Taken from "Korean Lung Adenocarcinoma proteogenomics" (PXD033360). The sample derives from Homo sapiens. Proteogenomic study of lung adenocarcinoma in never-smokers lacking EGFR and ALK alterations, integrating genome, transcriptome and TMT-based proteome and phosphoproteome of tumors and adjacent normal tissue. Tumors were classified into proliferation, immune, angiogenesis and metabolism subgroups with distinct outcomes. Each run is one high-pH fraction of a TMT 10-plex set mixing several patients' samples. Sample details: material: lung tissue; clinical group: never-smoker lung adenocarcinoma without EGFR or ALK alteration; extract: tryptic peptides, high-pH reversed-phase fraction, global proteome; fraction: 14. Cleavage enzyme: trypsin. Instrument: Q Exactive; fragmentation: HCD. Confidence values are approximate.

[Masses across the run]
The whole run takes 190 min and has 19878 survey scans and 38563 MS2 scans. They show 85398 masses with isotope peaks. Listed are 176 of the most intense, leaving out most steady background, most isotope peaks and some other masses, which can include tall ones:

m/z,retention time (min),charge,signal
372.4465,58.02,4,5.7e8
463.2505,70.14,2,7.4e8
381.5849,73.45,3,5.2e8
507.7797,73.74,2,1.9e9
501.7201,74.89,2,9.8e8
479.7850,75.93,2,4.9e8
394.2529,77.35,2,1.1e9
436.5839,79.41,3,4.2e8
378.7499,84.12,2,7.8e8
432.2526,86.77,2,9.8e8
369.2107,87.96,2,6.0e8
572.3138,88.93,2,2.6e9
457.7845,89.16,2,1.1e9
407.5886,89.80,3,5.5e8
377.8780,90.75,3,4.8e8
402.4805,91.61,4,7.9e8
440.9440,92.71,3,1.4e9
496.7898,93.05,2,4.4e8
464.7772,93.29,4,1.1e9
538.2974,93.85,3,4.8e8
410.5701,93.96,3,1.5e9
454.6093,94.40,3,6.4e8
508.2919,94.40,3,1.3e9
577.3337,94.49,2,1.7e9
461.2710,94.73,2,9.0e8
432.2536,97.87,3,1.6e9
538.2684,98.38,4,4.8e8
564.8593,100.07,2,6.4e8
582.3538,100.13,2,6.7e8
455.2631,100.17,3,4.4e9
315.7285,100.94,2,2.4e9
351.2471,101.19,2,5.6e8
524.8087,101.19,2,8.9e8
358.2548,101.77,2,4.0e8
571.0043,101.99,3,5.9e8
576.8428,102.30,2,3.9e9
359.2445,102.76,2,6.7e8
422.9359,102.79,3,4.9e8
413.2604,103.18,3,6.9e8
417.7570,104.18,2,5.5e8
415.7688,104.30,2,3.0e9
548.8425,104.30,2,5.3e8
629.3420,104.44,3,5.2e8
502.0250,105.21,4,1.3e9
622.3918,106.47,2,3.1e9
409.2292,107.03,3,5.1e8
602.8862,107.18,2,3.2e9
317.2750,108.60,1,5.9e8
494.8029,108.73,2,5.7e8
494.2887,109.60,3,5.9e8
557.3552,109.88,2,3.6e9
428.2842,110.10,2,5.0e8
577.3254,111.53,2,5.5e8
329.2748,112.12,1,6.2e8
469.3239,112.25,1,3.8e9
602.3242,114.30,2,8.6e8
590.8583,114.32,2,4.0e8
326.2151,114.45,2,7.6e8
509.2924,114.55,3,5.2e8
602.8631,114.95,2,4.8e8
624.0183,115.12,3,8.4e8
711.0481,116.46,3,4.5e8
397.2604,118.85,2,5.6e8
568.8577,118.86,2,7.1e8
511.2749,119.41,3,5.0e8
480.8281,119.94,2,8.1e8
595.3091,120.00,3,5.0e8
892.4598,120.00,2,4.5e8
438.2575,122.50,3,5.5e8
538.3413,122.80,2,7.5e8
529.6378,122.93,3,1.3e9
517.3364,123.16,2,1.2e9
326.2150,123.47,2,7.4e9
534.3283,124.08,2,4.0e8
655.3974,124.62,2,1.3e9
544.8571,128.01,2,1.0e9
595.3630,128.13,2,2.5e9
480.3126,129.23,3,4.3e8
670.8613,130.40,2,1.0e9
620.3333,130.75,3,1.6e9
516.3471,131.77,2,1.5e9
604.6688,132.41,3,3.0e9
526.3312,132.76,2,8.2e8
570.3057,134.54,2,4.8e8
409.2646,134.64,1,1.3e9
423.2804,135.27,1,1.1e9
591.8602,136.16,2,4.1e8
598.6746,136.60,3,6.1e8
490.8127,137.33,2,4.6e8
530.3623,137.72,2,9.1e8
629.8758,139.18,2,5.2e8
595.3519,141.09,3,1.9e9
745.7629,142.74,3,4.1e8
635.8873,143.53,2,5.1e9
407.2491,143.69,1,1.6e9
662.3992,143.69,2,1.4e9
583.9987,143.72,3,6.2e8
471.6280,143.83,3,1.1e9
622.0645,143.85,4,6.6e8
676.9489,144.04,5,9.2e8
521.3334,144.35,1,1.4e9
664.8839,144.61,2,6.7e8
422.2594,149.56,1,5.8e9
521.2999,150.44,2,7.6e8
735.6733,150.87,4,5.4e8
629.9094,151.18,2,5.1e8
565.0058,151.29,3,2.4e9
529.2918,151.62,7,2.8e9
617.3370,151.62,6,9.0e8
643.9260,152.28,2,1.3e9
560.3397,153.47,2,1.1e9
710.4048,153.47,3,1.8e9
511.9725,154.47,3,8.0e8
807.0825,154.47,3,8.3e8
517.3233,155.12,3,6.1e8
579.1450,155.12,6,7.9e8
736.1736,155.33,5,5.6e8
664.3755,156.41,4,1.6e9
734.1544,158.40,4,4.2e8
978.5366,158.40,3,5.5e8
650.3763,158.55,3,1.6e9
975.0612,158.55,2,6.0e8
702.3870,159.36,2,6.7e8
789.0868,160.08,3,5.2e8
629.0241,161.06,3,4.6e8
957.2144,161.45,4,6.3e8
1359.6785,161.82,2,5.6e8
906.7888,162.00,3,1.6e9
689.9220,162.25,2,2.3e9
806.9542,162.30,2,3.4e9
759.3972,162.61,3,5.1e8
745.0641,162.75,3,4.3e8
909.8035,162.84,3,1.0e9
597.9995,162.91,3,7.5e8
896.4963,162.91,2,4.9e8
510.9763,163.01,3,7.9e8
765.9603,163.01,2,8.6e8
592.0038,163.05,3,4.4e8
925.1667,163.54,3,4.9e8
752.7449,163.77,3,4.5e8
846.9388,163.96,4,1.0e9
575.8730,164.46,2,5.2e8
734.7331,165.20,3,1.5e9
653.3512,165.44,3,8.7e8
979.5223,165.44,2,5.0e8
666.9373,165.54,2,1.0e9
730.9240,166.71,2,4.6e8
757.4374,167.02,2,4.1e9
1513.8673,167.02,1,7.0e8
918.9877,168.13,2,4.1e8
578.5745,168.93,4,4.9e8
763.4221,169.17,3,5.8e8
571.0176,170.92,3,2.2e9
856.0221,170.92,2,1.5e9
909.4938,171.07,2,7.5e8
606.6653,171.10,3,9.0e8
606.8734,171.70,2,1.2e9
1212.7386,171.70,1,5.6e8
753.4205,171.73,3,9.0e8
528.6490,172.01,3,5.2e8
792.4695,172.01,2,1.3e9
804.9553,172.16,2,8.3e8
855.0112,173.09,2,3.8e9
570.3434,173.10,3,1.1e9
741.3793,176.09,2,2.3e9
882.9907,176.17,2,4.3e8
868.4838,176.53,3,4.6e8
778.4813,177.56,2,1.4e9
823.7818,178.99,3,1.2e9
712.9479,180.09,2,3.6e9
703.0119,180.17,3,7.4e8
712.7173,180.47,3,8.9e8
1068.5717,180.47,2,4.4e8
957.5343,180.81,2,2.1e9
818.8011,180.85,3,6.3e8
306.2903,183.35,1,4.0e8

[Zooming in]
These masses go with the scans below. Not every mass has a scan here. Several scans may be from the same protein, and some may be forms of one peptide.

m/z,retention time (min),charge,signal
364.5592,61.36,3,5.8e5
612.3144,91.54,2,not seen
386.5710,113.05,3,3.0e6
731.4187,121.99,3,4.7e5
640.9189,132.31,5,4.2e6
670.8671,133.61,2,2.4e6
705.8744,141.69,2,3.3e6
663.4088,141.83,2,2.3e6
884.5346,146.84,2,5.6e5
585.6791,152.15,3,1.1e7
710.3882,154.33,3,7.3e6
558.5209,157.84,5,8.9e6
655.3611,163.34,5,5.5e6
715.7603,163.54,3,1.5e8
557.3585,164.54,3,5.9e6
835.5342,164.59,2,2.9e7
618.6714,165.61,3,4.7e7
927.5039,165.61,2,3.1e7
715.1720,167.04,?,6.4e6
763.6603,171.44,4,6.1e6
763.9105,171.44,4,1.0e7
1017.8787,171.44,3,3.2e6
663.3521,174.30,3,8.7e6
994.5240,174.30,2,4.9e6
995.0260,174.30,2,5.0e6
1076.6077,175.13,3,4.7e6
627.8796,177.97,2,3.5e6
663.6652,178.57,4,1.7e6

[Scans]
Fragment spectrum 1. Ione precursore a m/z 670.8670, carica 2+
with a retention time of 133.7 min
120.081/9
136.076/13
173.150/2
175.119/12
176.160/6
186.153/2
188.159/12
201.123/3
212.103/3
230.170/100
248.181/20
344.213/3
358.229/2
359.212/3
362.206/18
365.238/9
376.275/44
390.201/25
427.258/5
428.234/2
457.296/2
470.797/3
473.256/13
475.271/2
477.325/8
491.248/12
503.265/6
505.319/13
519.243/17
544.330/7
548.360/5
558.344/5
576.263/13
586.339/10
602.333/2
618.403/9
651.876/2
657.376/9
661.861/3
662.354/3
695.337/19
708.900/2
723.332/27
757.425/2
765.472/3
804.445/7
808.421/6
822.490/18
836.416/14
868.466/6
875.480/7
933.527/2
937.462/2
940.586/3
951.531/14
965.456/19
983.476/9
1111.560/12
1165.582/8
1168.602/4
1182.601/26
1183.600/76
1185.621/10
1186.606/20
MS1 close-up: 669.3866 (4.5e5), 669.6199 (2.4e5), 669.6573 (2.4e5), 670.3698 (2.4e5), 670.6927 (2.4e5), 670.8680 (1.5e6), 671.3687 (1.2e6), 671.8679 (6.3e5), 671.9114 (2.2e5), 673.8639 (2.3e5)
Top hit: [+229.1629]-C[+57.0215]EGFLEK[+229.1629], probability 0.99
Source protein: Unconventional myosin-Vc (MYO5C, Q9NQX4) (or a close relative)
What each peak is:
intact tag: 230.170
y1: 376.275
b4: 723.332
b1: 390.201
a4: 695.337
b6: 965.456
y5: 822.490
a1: 362.206
b2: 519.243
y6: 951.531
b5: 836.416
y2: 505.319
b3: 576.263
a2: 491.248
immonium F: 120.081
y3: 618.403
a5: 808.421
prec-NH3 2+: 662.354
prec-H2O 2+: 661.861
y4: 765.472
y6-H2O: 933.527
a6: 937.462

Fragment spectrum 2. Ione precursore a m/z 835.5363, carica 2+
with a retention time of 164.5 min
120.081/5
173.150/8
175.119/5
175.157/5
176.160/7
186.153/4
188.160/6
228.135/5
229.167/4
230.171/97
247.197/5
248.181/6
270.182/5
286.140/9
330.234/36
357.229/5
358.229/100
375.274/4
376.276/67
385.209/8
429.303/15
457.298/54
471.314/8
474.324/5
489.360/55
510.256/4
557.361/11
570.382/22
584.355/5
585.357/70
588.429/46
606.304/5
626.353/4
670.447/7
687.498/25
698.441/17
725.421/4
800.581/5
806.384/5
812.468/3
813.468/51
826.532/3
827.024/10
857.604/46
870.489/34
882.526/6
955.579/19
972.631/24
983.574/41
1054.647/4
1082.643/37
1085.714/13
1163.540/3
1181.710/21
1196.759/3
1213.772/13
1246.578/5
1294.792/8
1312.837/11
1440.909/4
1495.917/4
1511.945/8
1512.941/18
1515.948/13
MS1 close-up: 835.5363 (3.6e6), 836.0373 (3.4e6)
Top hit: [+229.1629]-QVQIDGLVVLK[+229.1629], probability 0.99
Source protein: Eukaryotic translation initiation factor 3 subunit H (EIF3H, O15372)
What each peak is:
b1: 358.229
intact tag: 230.171
b3: 585.357
y1: 376.276
y2: 489.360
b2: 457.298
b5: 813.468
y6: 857.604
y3: 588.429
b7: 983.574
b8: 1082.643
a1: 330.234
b6: 870.489
y4: 687.498
y7: 972.631
b9: 1181.710
a7: 955.579
b4: 698.441
y6 2+: 429.303
y8: 1085.714
y9: 1213.772
y10: 1312.837
a3: 557.361
prec-NH3 2+: 827.024
internal IDG: 286.140
internal DGLV: 385.209
b10: 1294.792
a4: 670.447
y5: 800.581
internal GLV: 270.182
internal VQ: 228.135
a8: 1054.647
prec-H2O 2+: 826.532

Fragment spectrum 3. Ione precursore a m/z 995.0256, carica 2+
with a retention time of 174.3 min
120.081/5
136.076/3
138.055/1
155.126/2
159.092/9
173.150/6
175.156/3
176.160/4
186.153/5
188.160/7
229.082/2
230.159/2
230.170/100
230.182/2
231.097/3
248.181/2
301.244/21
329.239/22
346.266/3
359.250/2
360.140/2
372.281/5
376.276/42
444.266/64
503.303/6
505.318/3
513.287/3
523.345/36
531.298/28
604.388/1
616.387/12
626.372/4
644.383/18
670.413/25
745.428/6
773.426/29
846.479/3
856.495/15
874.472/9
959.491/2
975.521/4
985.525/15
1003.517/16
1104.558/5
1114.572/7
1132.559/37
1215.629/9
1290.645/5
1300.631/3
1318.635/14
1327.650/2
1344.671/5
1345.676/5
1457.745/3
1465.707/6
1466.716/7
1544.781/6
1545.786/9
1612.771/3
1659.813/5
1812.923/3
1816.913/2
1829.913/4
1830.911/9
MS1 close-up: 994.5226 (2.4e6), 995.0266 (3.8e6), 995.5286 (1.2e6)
Top hit: [+229.1629]-VDSLETEEWFFK[+229.1629] picked at isotope +1, probability 0.99
Source protein: Tyrosine-protein kinase HCK (HCK, P08631)
What each peak is:
intact tag: 230.170
b2: 444.266
y1: 376.276
b8: 1132.559
y2: 523.345
b5: 773.426
b3: 531.298
y3: 670.413
b1: 329.239
a1: 301.244
b4: 644.383
b7: 1003.517
y4: 856.495
b9: 1318.635
a4: 616.387
immonium W: 159.092
b6: 874.472
y7: 1215.629
y10 M+1: 1545.786
y6: 1114.572
b10 M+1: 1466.716
a3: 503.303
a5: 745.428
y10: 1544.781
b10: 1465.707
y11: 1659.813
y8 M+1: 1345.676
a8: 1104.558
y8: 1344.671
immonium F: 120.081
a9: 1290.645
a7: 975.521
b4-H2O: 626.372
b11: 1612.771
b3-H2O: 513.287
y9: 1457.745
a6: 846.479
internal ET: 231.097
b9-H2O: 1300.631
y8-NH3: 1327.650
y1-NH3: 359.250
internal ETE: 360.140

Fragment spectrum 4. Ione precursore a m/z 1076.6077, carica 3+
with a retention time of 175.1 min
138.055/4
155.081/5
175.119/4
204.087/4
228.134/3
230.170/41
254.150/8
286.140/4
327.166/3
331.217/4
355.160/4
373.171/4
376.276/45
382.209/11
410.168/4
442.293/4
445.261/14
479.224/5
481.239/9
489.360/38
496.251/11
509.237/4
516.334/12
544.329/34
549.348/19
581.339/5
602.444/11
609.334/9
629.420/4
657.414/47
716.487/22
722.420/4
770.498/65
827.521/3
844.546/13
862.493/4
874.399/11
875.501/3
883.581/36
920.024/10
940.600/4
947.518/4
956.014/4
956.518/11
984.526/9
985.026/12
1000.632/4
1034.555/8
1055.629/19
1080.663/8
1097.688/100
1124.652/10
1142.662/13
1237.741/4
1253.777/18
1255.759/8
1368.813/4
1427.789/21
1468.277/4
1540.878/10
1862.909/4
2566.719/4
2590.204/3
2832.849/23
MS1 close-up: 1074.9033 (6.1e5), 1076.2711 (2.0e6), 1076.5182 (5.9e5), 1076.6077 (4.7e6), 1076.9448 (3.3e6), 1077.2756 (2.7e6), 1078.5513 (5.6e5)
Top hit: [+229.1629]-TNVILLGDSIGDLTM[+15.9949]ADGVPGVQNILK[+229.1629], probability 0.99
Source protein: 7-methylguanosine phosphate-specific 5'-nucleotidase (NT5C3B, Q969T7)
What each peak is:
y8: 1097.688
b5: 770.498
b4: 657.414
y1: 376.276
intact tag: 230.170
y2: 489.360
b6: 883.581
b3: 544.329
y4: 716.487
b12: 1427.789
y8 2+: 549.348
b8: 1055.629
y10: 1253.777
b2: 445.261
b9: 1142.662
y5: 844.546
a3: 516.334
internal PGVQN: 496.251
y3: 602.444
internal PGVQ: 382.209
b9-H2O: 1124.652
b13: 1540.878
internal PGVQNI: 609.334
internal GVP: 254.150
y8-NH3: 1080.663
internal PG: 155.081
b1: 331.217
y7: 1000.632
b10-H2O: 1237.741
internal LGD: 286.140
internal LGDS: 373.171
y11: 1368.813
b7: 940.600
a4: 629.420
y5-NH3: 827.521
internal VQ: 228.134

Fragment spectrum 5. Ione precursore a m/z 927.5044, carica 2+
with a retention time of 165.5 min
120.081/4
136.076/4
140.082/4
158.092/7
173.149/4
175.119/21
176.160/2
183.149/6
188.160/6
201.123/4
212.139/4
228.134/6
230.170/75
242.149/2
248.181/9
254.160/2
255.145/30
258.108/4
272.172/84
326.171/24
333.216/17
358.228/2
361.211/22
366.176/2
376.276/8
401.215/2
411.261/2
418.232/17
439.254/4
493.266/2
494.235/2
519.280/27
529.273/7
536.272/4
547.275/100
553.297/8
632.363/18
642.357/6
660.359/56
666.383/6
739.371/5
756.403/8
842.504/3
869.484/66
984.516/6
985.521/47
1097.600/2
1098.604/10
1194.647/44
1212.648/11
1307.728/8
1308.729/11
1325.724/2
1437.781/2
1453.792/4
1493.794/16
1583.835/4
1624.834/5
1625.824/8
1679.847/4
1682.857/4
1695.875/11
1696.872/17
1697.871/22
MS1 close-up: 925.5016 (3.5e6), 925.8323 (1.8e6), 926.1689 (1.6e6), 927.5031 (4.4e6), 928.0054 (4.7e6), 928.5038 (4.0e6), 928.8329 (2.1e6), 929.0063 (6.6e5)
Top hit: [+229.1629]-MGELPLDINIQEPR, probability 0.99
Source protein: Sideroflexin-3 (SFXN3, Q9BWM7)
What each peak is:
b3: 547.275
y2: 272.172
intact tag: 230.170
y7: 869.484
b4: 660.359
b7: 985.521
y10: 1194.647
y2-NH3: 255.145
a3: 519.280
internal PLD: 326.171
b1: 361.211
y1: 175.119
a4: 632.363
a1: 333.216
b2: 418.232
y13: 1493.794
y11 M+1: 1308.729
b9: 1212.648
b8: 1098.604
y6: 756.403
internal PLDIN: 553.297
y11: 1307.728
y1-NH3: 158.092
y4: 529.273
y5: 642.357
internal PLDINI: 666.383
internal IN: 228.134
y8: 984.516
y6-NH3: 739.371
internal LPLD: 439.254
internal QE: 258.108
b11: 1453.792
y3: 401.215
y2-H2O: 254.160
b10: 1325.724
y9: 1097.600
internal IQ: 242.149

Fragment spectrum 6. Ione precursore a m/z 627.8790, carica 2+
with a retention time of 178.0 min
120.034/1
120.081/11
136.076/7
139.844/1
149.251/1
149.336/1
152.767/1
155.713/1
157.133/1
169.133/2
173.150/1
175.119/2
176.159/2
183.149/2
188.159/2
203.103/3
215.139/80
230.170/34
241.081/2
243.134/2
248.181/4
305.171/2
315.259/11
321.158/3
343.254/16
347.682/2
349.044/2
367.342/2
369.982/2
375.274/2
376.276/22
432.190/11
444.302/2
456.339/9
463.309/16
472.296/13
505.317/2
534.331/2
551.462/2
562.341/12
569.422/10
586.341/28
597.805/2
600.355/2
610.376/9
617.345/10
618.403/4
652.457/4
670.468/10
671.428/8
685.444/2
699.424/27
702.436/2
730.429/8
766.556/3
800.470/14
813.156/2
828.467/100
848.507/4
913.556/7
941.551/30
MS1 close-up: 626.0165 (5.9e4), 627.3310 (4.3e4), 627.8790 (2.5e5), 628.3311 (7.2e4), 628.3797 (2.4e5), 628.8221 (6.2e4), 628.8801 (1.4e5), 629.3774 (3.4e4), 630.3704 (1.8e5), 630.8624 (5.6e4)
Top hit: [+229.1629]-IENLELVPV, probability 0.99
Source protein: Villin-1 (VIL1, P09327) (or a close relative)
What each peak is:
b5: 828.467
y2: 215.139
intact tag: 230.170
b6: 941.551
b3: 586.341
b4: 699.424
b1: 343.254
a5: 800.470
b2: 472.296
a1: 315.259
a4: 671.428
a6: 913.556
internal LE: 243.134
a2: 444.302

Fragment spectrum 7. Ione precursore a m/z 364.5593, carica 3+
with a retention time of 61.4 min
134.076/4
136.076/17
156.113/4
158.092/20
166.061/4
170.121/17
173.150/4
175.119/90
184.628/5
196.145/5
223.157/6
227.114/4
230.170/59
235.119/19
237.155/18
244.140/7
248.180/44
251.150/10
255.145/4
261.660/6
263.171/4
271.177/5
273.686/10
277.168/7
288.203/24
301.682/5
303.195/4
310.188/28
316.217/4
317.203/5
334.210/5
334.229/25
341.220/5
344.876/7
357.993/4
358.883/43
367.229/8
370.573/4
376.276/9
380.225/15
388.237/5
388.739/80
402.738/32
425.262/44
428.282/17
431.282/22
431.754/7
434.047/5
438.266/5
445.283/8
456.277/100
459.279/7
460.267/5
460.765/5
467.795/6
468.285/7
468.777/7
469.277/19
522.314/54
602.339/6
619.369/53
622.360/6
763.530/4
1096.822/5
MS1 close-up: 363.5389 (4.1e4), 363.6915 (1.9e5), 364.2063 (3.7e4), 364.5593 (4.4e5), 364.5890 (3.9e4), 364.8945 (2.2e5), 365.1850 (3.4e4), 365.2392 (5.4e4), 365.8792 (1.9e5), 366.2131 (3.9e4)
Top hit: [+229.1629]-SRPPHLR, probability 0.99
Source protein: Inactive tyrosine-protein kinase 7 (PTK7, Q13308)
What each peak is:
b2-NH3: 456.277
y1: 175.119
intact tag: 230.170
y4: 522.314
y5: 619.369
y3: 425.262
prec-NH3 3+: 358.883
b5 2+: 402.738
y5 2+: 310.188
y2: 288.203
y1-NH3: 158.092
internal PH: 235.119
b2 2+: 237.155
internal HL: 251.150
b3-NH3 2+: 277.168
b6 2+: 459.279
y4 2+: 261.660
internal HL-CO: 223.157
y5-NH3: 602.339
b1: 317.203
b4 2+: 334.210
y6 2+: 388.237
y2-NH3: 271.177

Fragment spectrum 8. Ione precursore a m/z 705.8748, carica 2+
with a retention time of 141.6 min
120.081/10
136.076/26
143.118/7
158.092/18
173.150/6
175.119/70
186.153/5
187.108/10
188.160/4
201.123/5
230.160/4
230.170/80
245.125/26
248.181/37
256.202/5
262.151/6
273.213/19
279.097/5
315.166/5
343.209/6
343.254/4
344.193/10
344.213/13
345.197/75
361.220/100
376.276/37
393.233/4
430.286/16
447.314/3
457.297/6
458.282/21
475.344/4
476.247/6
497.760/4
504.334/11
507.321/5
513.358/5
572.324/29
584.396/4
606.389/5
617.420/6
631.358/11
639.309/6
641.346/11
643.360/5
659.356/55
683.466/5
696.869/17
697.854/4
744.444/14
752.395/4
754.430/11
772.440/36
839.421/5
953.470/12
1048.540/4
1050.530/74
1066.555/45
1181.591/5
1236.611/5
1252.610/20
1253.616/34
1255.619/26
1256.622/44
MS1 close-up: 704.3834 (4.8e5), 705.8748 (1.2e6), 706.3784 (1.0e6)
Top hit: [+229.1629]-DINSLYDVSR, probability 0.99
Source protein: 1-phosphatidylinositol 4,5-bisphosphate phosphodiesterase gamma-2 (PLCG2, P16885)
What each peak is:
y3: 361.220
intact tag: 230.170
b1: 345.197
b7: 1050.530
y1: 175.119
b4: 659.356
y9: 1066.555
b5: 772.440
b3: 572.324
immonium Y: 136.076
y2-NH3: 245.125
b2: 458.282
y1-NH3: 158.092
prec-H2O 2+: 696.869
a2: 430.286
a5: 744.444
y8: 953.470
b4-H2O: 641.346
b5-H2O: 754.430
a4: 631.358
y3-NH3: 344.193
internal VS: 187.108
y3-H2O: 343.209
y5: 639.309
y2: 262.151
y4: 476.247
internal INS: 315.166
internal YD: 279.097
internal SL: 201.123
y7: 839.421
y6: 752.395
y9-H2O: 1048.540

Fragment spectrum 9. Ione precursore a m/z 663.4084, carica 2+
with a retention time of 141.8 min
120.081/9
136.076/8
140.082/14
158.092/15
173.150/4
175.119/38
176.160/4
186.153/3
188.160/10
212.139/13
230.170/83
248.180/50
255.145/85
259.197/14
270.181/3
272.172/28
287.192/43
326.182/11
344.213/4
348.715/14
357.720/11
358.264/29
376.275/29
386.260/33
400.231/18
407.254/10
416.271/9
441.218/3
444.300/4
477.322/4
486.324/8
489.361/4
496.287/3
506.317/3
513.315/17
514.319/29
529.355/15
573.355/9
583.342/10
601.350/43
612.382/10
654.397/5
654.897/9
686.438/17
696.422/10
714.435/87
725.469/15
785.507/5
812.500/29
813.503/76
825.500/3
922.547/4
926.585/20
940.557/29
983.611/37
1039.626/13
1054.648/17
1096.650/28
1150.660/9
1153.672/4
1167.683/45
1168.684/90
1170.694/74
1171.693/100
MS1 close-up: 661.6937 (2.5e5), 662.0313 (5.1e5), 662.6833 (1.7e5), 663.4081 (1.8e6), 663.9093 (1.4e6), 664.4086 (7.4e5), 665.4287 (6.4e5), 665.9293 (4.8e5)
Top hit: [+229.1629]-GVQSLVLGAPR, probability 0.99
Source protein: Integrin alpha-X (ITGAX, P20702)
What each peak is:
b5: 714.435
y2-NH3: 255.145
intact tag: 230.170
b6: 813.503
b1: 287.192
b4: 601.350
y1: 175.119
b8: 983.611
b2: 386.260
y8: 812.500
a2: 358.264
y9: 940.557
b3: 514.319
y2: 272.172
b7: 926.585
y4: 400.231
b9: 1054.648
a5: 686.438
y5: 513.315
y1-NH3: 158.092
y7: 725.469
a1: 259.197
y10: 1039.626
y3-NH3: 326.182
b5-H2O: 696.422
y6: 612.382
b4-H2O: 583.342
prec-NH3 2+: 654.897
a4: 573.355
a3: 486.324
prec-H2O 2+: 654.397
a6: 785.507
y9-H2O: 922.547
internal VLG: 270.181
y5-NH3: 496.287

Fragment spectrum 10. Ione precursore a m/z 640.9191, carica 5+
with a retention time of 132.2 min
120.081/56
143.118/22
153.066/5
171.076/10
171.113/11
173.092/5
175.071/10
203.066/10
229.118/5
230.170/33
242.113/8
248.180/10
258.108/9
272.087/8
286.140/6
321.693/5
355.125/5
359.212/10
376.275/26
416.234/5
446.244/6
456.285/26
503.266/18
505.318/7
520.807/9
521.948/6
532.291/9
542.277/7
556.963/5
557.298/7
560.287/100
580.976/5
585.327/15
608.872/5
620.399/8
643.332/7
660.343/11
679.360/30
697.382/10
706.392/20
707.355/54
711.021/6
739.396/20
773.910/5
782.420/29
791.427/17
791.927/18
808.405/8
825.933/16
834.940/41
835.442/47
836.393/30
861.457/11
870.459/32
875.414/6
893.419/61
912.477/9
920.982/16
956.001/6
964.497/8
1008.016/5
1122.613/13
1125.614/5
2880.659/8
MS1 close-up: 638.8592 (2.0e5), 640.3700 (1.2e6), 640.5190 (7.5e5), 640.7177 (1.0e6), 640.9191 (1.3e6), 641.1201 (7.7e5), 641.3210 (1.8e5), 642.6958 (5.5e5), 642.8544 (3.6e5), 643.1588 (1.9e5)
Top hit: [+229.1629]-EGSGFEGLDSSTASSM[+15.9949]ELEELRHEK[+229.1629] picked at isotope +1, probability 0.90
Source protein: Golgin subfamily A member 5 (GOLGA5, Q8TBA6)
What each peak is:
b4: 560.287
b7: 893.419
immonium F: 120.081
b5: 707.355
intact tag: 230.170
b6: 836.393
a5: 679.360
y5 2+: 456.285
y1: 376.275
internal GL-CO: 143.118
y9 2+: 706.392
b3: 503.266
y7 2+: 585.327
internal GL: 171.113
internal DS: 203.066
b1: 359.212
internal SS: 175.071
y9-H2O 2+: 697.382
a4: 532.291
y6 2+: 520.807
a6: 808.405
b4-H2O: 542.277
y2: 505.318
internal GLD: 286.140
b7-H2O: 875.414
internal LD: 229.118
internal TA: 173.092
b2: 416.234
y3 2+: 321.693

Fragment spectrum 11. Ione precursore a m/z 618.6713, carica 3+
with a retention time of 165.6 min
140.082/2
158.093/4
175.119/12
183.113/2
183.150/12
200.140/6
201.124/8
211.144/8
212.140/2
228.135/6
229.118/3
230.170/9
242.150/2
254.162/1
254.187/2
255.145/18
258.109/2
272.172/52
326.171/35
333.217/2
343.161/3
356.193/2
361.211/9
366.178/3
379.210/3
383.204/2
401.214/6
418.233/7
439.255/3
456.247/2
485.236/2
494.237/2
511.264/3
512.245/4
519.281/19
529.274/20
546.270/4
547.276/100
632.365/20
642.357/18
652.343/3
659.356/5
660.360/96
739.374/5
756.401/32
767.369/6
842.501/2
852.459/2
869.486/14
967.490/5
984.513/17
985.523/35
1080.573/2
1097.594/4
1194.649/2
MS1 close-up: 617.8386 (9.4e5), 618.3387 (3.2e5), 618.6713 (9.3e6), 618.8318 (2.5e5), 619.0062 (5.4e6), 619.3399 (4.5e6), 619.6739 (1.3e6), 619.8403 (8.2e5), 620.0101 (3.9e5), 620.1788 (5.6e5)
Same neutral mass as scan 5, at another charge and at about the same time. The peaks in common include scan 5's y3, y4, y5, y6, y7, y8, y9 and y10.
Top hit: [+229.1629]-MGELPLDINIQEPR, probability 0.99
Source protein: Sideroflexin-3 (SFXN3, Q9BWM7)
What each peak is:
b3: 547.276
b4: 660.360
y2: 272.172
internal PLD: 326.171
b7: 985.523
y6: 756.401
y4: 529.274
a4: 632.365
a3: 519.281
y2-NH3: 255.145
y5: 642.357
y8: 984.513
y7: 869.486
internal LP-CO: 183.150
y1: 175.119
intact tag: 230.170
b1: 361.211
internal LD-CO: 201.124
internal LP: 211.144
b2: 418.233
internal IN-CO: 200.140
y3: 401.214
internal IN: 228.135
y6-NH3: 739.374
y8-NH3: 967.490
y4-NH3: 512.245
y1-NH3: 158.093
y9: 1097.594
y4-H2O: 511.264
internal DIN: 343.161
internal LD: 229.118
internal LPLD: 439.255
internal QE: 258.109
y10: 1194.649
a1: 333.217
y7-NH3: 852.459
internal NIQ: 356.193
internal LDIN: 456.247
y9-NH3: 1080.573
internal NIQE: 485.236
internal IQ: 242.150
y3-H2O: 383.204
y2-H2O: 254.162

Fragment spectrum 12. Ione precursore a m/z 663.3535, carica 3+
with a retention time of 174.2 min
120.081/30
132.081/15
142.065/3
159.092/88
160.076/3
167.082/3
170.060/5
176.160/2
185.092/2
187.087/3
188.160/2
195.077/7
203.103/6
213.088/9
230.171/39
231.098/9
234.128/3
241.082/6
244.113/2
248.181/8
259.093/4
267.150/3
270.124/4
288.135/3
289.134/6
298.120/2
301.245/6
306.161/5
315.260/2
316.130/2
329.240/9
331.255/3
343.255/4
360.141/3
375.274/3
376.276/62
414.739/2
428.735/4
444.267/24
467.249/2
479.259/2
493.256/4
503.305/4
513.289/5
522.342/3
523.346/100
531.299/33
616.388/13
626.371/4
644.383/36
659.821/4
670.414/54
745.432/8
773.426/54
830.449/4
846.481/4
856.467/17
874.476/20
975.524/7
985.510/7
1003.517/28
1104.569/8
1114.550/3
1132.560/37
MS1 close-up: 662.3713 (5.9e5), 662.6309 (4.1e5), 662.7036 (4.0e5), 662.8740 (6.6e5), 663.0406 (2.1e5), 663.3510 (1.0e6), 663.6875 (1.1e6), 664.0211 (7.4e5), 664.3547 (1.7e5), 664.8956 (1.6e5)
Top hit: [+229.1629]-VDSLETEEWFFK[+229.1629], probability 0.99
Source protein: Tyrosine-protein kinase HCK (HCK, P08631)
What each peak is:
y2: 523.346
immonium W: 159.092
y1: 376.276
b5: 773.426
y3: 670.414
intact tag: 230.171
b8: 1132.560
b4: 644.383
b3: 531.299
immonium F: 120.081
b7: 1003.517
b2: 444.267
b6: 874.476
b6-H2O: 856.467
a4: 616.388
internal ET-H2O: 213.088
b1: 329.240
internal ET: 231.098
a8: 1104.569
a5: 745.432
b7-H2O: 985.510
a7: 975.524
internal ET-CO: 203.103
a1: 301.245
internal EE-H2O: 241.082
b3-H2O: 513.289
internal EE: 259.093
b4-H2O: 626.371
a6: 846.481
a3: 503.305
b8-H2O: 1114.550
internal ETE: 360.141
internal EW-CO: 288.135
internal EW-H2O: 298.120
internal EW: 316.130

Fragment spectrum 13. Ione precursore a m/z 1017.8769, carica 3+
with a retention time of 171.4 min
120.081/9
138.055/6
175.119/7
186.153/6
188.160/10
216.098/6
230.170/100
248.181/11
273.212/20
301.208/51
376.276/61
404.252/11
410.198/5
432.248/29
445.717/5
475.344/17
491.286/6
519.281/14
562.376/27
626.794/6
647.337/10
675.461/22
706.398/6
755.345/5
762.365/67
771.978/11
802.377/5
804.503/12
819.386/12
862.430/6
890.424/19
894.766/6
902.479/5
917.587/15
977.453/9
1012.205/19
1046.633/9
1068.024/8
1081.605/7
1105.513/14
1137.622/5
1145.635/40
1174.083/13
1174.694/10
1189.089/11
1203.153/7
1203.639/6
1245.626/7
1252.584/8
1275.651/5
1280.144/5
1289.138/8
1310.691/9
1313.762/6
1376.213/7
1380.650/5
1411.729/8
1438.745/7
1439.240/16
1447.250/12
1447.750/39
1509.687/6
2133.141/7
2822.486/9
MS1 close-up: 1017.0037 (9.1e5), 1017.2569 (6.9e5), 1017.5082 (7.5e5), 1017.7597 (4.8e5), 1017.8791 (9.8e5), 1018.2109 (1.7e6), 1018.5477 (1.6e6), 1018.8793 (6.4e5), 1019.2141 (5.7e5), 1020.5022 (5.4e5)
Top hit: [+229.1629]-AMSQDGASQFQEVIRQELELSVK[+229.1629], probability 0.99
Source protein: UTP--glucose-1-phosphate uridylyltransferase (UGP2, Q16851)
What each peak is:
intact tag: 230.170
b5: 762.365
y1: 376.276
b1: 301.208
y18 2+: 1145.635
b2: 432.248
y3: 562.376
y4: 675.461
a1: 273.212
b7: 890.424
prec-NH3 3+: 1012.205
y2: 475.344
y6: 917.587
b3: 519.281
b9: 1105.513
b6: 819.386
y5: 804.503
b19 2+: 1189.089
y11 2+: 771.978
a2: 404.252
b4: 647.337
y8: 1174.694
b8: 977.453
y7: 1046.633
y21 2+: 1310.691
immonium F: 120.081
b17 2+: 1068.024
b21 2+: 1289.138
b10: 1252.584
y19 2+: 1203.153
y22 2+: 1376.213
y16 2+: 1081.605
b20 2+: 1245.626
y9-NH3: 1313.762
b12: 1509.687
a3: 491.286
internal SQ: 216.098
a7: 862.430
b11: 1380.650
b21-H2O 2+: 1280.144

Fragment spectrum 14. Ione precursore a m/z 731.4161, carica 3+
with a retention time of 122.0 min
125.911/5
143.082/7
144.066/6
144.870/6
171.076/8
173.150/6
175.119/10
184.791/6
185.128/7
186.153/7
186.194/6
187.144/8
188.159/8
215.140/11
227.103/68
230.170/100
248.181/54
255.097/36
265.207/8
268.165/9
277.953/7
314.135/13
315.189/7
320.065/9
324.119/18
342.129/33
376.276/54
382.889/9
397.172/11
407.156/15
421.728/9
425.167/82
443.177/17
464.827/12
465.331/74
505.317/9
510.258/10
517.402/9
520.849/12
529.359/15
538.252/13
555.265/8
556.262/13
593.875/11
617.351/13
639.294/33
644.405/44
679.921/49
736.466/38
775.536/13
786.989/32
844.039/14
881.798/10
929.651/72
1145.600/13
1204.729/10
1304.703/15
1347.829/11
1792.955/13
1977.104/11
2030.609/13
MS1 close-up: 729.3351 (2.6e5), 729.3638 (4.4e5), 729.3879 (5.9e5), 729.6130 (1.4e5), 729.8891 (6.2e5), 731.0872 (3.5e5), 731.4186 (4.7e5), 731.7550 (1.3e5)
Top hit: [+42.0106]-M[+15.9949]ESTLTLATEQPVK[+229.1629]K[+229.1629], probability 0.99
Source protein: Ectonucleotide pyrophosphatase/phosphodiesterase family member 3 (ENPP3, O14638)
What each peak is:
intact tag: 230.170
y4 2+: 465.331
y4: 929.651
y1: 376.276
y8 2+: 679.921
y7 2+: 644.405
y9 2+: 736.466
b2-CH4SO: 255.097
b3-CH4SO: 342.129
y10 2+: 786.989
b4-CH4SO: 443.177
y5 2+: 529.359
b5-CH4SO: 556.262
y5-NH3 2+: 520.849
y6 2+: 593.875

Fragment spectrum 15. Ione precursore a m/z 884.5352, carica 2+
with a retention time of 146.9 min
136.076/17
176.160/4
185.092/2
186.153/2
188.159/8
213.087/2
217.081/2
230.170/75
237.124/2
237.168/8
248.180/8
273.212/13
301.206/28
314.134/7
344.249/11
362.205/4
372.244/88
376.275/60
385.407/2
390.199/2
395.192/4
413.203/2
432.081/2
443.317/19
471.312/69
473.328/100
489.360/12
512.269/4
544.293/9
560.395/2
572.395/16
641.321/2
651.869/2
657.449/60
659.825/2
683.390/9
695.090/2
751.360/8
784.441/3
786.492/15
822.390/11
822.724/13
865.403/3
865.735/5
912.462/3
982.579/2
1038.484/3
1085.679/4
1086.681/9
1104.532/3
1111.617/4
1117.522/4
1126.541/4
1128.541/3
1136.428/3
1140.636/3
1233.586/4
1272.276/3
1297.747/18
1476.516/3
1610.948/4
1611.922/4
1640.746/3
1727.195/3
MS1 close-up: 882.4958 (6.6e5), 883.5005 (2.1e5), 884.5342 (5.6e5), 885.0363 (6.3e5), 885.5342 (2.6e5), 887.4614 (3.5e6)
Top hit: [+229.1629]-AAVPDTVVEPALK[+229.1629], probability 0.99
Source protein: Villin-1 (VIL1, P09327)
What each peak is:
b2: 372.244
intact tag: 230.170
b3: 471.312
y1: 376.275
y4: 657.449
b1: 301.206
a3: 443.317
y10: 1297.747
y5: 786.492
a1: 273.212
y2: 489.360
a2: 344.249
b5: 683.390
internal PDT: 314.134
b9: 1111.617
y8: 1085.679
internal PDTVV: 512.269
b6: 784.441
b8: 982.579
internal VPDT: 413.203
internal PD-CO: 185.092
internal PD: 213.087
y3: 560.395
internal DT: 217.081

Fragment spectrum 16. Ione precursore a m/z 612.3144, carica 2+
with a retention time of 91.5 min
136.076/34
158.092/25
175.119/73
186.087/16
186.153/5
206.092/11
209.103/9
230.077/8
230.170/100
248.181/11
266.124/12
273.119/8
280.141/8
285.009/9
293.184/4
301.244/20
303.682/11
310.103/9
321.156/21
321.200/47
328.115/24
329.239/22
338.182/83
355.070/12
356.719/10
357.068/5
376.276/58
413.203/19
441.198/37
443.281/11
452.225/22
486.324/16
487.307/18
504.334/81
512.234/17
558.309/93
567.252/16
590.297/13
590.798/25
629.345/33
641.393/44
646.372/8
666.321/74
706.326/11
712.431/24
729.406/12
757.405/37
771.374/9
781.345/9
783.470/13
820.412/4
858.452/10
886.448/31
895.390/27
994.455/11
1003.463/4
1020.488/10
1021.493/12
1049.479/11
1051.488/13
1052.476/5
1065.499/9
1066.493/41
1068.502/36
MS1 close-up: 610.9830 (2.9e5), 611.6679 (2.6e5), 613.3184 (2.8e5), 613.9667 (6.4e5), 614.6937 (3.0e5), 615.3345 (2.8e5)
Top hit: [+229.1629]-VNDAQEYR, probability 0.99
Source protein: Fetuin-B (FETUB, Q9UGM5)
What each peak is:
intact tag: 230.170
b3: 558.309
y2: 338.182
y5: 666.321
y1: 175.119
b5: 757.405
immonium Y: 136.076
b4: 629.345
b6: 886.448
y7: 895.390
y1-NH3: 158.092
b1: 329.239
y2-NH3: 321.156
a1: 301.244
a5: 729.406
b2: 443.281
a6: 858.452
y6: 781.345

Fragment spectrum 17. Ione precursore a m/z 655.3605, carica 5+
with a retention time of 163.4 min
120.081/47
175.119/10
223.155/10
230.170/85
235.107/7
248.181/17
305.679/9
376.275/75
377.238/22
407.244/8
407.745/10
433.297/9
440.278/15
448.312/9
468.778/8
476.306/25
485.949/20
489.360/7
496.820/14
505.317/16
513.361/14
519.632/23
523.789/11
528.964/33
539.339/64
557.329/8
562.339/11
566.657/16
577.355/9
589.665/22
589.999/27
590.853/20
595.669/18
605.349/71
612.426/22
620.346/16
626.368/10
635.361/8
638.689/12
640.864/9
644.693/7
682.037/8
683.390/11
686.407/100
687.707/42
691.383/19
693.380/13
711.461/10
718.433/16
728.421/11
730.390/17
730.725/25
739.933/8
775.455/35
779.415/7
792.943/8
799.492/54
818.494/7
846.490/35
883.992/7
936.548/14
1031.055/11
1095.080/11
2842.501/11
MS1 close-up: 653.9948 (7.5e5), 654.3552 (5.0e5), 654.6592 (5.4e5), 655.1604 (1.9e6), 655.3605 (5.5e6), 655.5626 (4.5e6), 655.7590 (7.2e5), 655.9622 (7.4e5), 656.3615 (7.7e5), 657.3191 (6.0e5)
Top hit: [+229.1629]-FVEIGAHK[+229.1629]DELSFEQFHLFYK[+229.1629] picked at isotope +1, probability 0.99
Source protein: 1-phosphatidylinositol 4,5-bisphosphate phosphodiesterase gamma-2 (PLCG2, P16885)
What each peak is:
y3: 686.407
intact tag: 230.170
y1: 376.275
b3: 605.349
y2: 539.339
y4: 799.492
immonium F: 120.081
b14 3+: 687.707
b6: 846.490
b5: 775.455
b10 3+: 528.964
b15 3+ M+1: 730.725
b2: 476.306
b1: 377.238
b9 3+: 485.949
b12 3+: 595.669
b15 3+: 730.390
b4: 718.433
b11 3+: 566.657
y5: 936.548
b14 2+: 1031.055
b9 2+: 728.421
b15 2+: 1095.080
a3: 577.355
a2: 448.312
y5 2+: 468.778
b10 2+: 792.943
a6: 818.494
b16 3+: 779.415
b13 3+: 644.693
internal SF: 235.107
b12-H2O 2+: 883.992

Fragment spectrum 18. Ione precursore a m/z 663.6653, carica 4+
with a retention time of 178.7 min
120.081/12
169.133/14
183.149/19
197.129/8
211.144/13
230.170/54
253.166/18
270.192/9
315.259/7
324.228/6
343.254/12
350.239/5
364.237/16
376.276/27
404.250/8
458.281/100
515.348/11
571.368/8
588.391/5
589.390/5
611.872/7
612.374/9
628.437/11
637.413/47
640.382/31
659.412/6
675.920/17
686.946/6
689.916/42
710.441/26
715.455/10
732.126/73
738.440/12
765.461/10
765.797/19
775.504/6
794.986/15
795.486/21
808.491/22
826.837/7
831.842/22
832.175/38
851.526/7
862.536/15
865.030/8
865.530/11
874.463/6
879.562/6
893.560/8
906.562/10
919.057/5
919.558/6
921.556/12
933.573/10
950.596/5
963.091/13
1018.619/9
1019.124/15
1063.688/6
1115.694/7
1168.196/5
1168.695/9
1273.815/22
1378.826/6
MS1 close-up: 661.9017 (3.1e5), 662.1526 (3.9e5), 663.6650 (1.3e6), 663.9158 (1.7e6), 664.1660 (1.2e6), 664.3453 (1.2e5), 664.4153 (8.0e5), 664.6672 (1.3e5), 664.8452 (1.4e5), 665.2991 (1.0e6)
Top hit: [+229.1629]-IDLRPVLGEGVPILASFLRK[+229.1629], probability 0.99
Source protein: Cullin-associated NEDD8-dissociated protein 1 (CAND1, Q86VP6)
What each peak is:
b2: 458.281
y18 3+: 732.126
intact tag: 230.170
y9 2+: 637.413
b11 2+: 689.916
b10 2+: 640.382
y1: 376.276
b4-NH3: 710.441
y13 2+: 808.491
y9: 1273.815
b13 2+ M+1: 795.486
internal PI-CO: 183.149
b4 2+: 364.237
b13 2+: 794.986
y5-NH3: 862.536
internal PV-CO: 169.133
y16 2+: 963.091
internal PI: 211.144
b1: 343.254
b12 2+: 738.440
immonium F: 120.081
b16-H2O 2+: 921.556
y3-NH3: 628.437
y14 2+ M+1: 865.530
y2-NH3: 515.348
b6-NH3: 906.562
y6-NH3: 933.573
y11 2+: 715.455
b9 2+ M+1: 612.374
internal LR: 270.192
internal PV: 197.129
b3: 571.368
b5-NH3 2+: 404.250
y14 2+: 865.030
a1: 315.259
b9 2+: 611.872
b14 2+: 851.526
y4-NH3: 775.504
b11: 1378.826
prec-NH3 4+: 659.412
y7: 1063.688
y5: 879.562
y10 2+: 686.946
internal PIL: 324.228
y6: 950.596

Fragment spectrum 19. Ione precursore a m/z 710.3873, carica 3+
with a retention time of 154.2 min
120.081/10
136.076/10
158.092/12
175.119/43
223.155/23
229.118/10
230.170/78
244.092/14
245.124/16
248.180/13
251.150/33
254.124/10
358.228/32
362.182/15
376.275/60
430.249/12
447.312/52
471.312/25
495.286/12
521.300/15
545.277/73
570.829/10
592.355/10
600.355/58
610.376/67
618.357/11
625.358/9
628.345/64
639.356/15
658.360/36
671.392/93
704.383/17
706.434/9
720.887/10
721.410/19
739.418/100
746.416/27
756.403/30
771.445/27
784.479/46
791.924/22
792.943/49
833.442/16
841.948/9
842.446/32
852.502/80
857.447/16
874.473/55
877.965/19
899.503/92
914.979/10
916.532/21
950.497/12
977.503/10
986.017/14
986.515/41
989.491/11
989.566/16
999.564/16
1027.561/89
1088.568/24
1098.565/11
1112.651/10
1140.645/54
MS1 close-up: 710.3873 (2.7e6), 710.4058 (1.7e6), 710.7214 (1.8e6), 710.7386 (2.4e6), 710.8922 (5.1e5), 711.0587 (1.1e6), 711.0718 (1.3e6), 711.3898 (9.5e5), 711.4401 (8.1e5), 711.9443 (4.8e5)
Top hit: [+229.1629]-AEDLLNRVDQGAATALSR, probability 0.99
Source protein: Golgin subfamily A member 5 (GOLGA5, Q8TBA6)
What each peak is:
intact tag: 230.170
b3: 545.277
b9 2+: 628.345
y9: 874.473
y15 2+: 792.943
y1: 175.119
b4: 658.360
b14 2+: 842.446
b12 2+: 756.403
b5: 771.445
y8: 746.416
y11: 1088.568
b13 2+: 791.924
b15 2+: 877.965
prec-H2O 3+: 704.383
y2-NH3: 245.124
b14-H2O 2+: 833.442
y9-NH3: 857.447
b7 2+: 521.300
internal DQ: 244.092
b2: 430.249
y1-NH3: 158.092
y10: 989.491
y6: 618.357
b11 2+: 720.887
y17 2+: 914.979
internal DL: 229.118
b8 2+: 570.829
y16-NH3 2+: 841.948

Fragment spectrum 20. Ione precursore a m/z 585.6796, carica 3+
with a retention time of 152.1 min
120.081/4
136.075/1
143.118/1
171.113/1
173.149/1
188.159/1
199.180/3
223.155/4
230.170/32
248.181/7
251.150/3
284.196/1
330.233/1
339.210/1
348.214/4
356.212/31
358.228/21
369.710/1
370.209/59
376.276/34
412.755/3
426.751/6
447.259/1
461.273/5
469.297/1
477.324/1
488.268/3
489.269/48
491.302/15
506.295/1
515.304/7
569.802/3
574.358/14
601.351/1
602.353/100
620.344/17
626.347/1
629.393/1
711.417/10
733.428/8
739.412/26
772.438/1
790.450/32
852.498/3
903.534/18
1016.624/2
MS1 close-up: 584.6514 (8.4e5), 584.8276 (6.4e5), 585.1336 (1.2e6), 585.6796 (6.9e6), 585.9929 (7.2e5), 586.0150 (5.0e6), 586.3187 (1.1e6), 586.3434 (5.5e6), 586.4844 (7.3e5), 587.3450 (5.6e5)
Top hit: [+229.1629]-QMLHIIGLEDK[+229.1629], probability 0.99
Source protein: Phospholipid-transporting ATPase ABCA3 (ABCA3, Q99758)
What each peak is:
b3: 602.353
b4 2+: 370.209
b2: 489.269
y1: 376.276
y5: 790.450
intact tag: 230.170
b4: 739.412
b1: 358.228
y6: 903.534
y3: 620.344
y2: 491.302
a3: 574.358
a4: 711.417
y4: 733.428
b5 2+: 426.751
a2: 461.273
internal LH-CO: 223.155
internal LH: 251.150
b5: 852.498
y7: 1016.624
internal IIG: 284.196
internal IG-CO: 143.118
internal IG: 171.113
a1: 330.233
y5-H2O: 772.438

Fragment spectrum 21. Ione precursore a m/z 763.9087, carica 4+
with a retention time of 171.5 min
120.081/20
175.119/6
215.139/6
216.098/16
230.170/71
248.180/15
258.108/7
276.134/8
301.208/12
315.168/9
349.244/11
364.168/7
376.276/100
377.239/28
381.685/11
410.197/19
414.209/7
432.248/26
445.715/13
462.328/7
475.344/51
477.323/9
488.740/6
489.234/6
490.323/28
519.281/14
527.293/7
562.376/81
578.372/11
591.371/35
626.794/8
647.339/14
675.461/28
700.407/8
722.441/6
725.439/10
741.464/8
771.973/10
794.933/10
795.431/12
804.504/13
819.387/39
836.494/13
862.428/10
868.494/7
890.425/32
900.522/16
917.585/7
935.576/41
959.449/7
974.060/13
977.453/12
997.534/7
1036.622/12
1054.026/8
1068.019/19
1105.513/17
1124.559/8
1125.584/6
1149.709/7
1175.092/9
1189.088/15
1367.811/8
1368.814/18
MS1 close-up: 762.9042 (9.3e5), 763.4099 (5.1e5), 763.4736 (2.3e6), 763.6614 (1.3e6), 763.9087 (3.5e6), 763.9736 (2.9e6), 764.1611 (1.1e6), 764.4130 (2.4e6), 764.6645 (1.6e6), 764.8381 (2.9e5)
Top hit: [+229.1629]-AMSQDGASQFQEVIRQELELSVK[+229.1629] picked at isotope +1, probability 0.99
Source protein: UTP--glucose-1-phosphate uridylyltransferase (UGP2, Q16851)
What each peak is:
y1: 376.276
y3: 562.376
intact tag: 230.170
y2: 475.344
b6: 819.387
b7: 890.425
y4: 675.461
b2: 432.248
immonium F: 120.081
b17 2+: 1068.019
b9: 1105.513
y13 2+: 900.522
internal SQ: 216.098
b19 2+: 1189.088
b3: 519.281
b4: 647.339
y14 2+: 974.060
y12 2+: 836.494
y5: 804.504
b8: 977.453
b1: 301.208
y11 2+: 771.973
a7: 862.428
b18 2+: 1124.559
internal QF: 276.134
b8-H2O: 959.449
internal QE: 258.108
internal IRQE: 527.293
internal RQE: 414.209
y6: 917.585
y10 2+: 722.441

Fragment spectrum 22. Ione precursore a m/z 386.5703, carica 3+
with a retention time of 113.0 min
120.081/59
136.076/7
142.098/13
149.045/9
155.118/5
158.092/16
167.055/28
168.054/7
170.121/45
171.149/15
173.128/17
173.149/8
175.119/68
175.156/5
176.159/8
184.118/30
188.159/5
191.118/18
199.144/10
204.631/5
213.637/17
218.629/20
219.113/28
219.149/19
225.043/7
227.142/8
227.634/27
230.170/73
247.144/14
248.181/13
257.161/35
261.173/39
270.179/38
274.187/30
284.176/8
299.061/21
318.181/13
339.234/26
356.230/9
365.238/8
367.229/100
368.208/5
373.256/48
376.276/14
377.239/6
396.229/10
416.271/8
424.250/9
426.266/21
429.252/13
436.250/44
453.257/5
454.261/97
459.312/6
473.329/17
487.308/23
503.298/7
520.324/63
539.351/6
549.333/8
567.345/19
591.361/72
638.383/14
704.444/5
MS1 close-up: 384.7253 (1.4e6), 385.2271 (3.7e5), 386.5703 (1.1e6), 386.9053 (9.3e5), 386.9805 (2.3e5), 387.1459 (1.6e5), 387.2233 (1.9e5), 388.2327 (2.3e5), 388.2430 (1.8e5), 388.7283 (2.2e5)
Top hit: [+229.1629]-HSLAFVVR, probability 0.99
Source protein: Ribosomal protein uL30-like (RPL7L1, Q6DKI1)
What each peak is:
b1: 367.229
b2: 454.261
intact tag: 230.170
y5: 591.361
y1: 175.119
y4: 520.324
immonium F: 120.081
y3: 373.256
b2-H2O: 436.250
y2-NH3: 257.161
y2: 274.187
b1 2+: 184.118
internal AF: 219.113
b2 2+: 227.634
a1: 339.234
a2: 426.266
b2-H2O 2+: 218.629
b3: 567.345
internal FV-CO: 219.149
internal AF-CO: 191.118
y1-NH3: 158.092
internal VV-CO: 171.149
internal FV: 247.144
b4: 638.383
internal AFV: 318.181
internal VV: 199.144
y3-NH3: 356.230
b3 2+: 284.176
b3-H2O: 549.333
y4-NH3: 503.298
a3: 539.351
y6: 704.444

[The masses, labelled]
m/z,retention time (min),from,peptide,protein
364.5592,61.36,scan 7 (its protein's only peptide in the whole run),[+229.1629]-SRPPHLR,PTK7 (rests on one peptide)
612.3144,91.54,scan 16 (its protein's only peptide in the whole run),[+229.1629]-VNDAQEYR,FETUB (rests on one peptide)
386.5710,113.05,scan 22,[+229.1629]-HSLAFVVR,RPL7L1
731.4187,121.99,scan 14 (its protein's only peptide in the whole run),[+42.0106]-M[+15.9949]ESTLTLATEQPVK[+229.1629]K[+229.1629],ENPP3 (rests on one peptide)
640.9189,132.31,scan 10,[+229.1629]-EGSGFEGLDSSTASSM[+15.9949]ELEELRHEK[+229.1629] picked at isotope +1,GOLGA5
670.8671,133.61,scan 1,[+229.1629]-C[+57.0215]EGFLEK[+229.1629],MYO5C (or a close relative)
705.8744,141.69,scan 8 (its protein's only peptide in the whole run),[+229.1629]-DINSLYDVSR,PLCG2 (rests on one peptide)
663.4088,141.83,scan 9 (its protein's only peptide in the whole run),[+229.1629]-GVQSLVLGAPR,ITGAX (rests on one peptide)
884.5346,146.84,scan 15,[+229.1629]-AAVPDTVVEPALK[+229.1629],VIL1
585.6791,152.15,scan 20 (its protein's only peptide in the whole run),[+229.1629]-QMLHIIGLEDK[+229.1629],ABCA3 (rests on one peptide)
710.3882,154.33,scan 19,[+229.1629]-AEDLLNRVDQGAATALSR,GOLGA5
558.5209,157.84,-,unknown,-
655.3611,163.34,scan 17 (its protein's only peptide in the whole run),[+229.1629]-FVEIGAHK[+229.1629]DELSFEQFHLFYK[+229.1629] picked at isotope +1,PLCG2 (rests on one peptide)
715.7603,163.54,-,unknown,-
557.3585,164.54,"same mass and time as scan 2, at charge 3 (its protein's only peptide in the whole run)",[+229.1629]-QVQIDGLVVLK[+229.1629],EIF3H (rests on one peptide)
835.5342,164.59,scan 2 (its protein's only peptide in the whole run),[+229.1629]-QVQIDGLVVLK[+229.1629],EIF3H (rests on one peptide)
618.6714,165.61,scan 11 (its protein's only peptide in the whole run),[+229.1629]-MGELPLDINIQEPR,SFXN3 (rests on one peptide)
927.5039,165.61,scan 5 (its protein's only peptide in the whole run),[+229.1629]-MGELPLDINIQEPR,SFXN3 (rests on one peptide)
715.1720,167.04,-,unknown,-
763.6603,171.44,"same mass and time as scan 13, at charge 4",[+229.1629]-AMSQDGASQFQEVIRQELELSVK[+229.1629],UGP2
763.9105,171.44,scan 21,[+229.1629]-AMSQDGASQFQEVIRQELELSVK[+229.1629] picked at isotope +1,UGP2
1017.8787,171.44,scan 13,[+229.1629]-AMSQDGASQFQEVIRQELELSVK[+229.1629],UGP2
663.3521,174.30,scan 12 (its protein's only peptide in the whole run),[+229.1629]-VDSLETEEWFFK[+229.1629],HCK (rests on one peptide)
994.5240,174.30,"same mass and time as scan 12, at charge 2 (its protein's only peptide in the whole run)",[+229.1629]-VDSLETEEWFFK[+229.1629],HCK (rests on one peptide)
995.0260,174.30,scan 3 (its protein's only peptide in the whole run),[+229.1629]-VDSLETEEWFFK[+229.1629] picked at isotope +1,HCK (rests on one peptide)
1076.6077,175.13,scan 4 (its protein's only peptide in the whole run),[+229.1629]-TNVILLGDSIGDLTM[+15.9949]ADGVPGVQNILK[+229.1629],NT5C3B (rests on one peptide)
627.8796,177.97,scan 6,[+229.1629]-IENLELVPV,VIL1 (or a close relative)
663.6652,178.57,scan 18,[+229.1629]-IDLRPVLGEGVPILASFLRK[+229.1629],CAND1

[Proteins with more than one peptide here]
- Scans 6 and 15: 2 peptides of Villin-1 (VIL1, P09327). These scans cover residues 238-250 and 405-413 of its 827 residues. 1 of the peptides could also come from a close relative.
- Scans 8 and 17: 2 peptides of 1-phosphatidylinositol 4,5-bisphosphate phosphodiesterase gamma-2 (PLCG2, P16885). These scans cover residues 187-207 and 748-757 of its 1265 residues.
- Scans 10 and 19: 2 peptides of Golgin subfamily A member 5 (GOLGA5, Q8TBA6). These scans cover residues 11-28 and 451-475 of its 731 residues.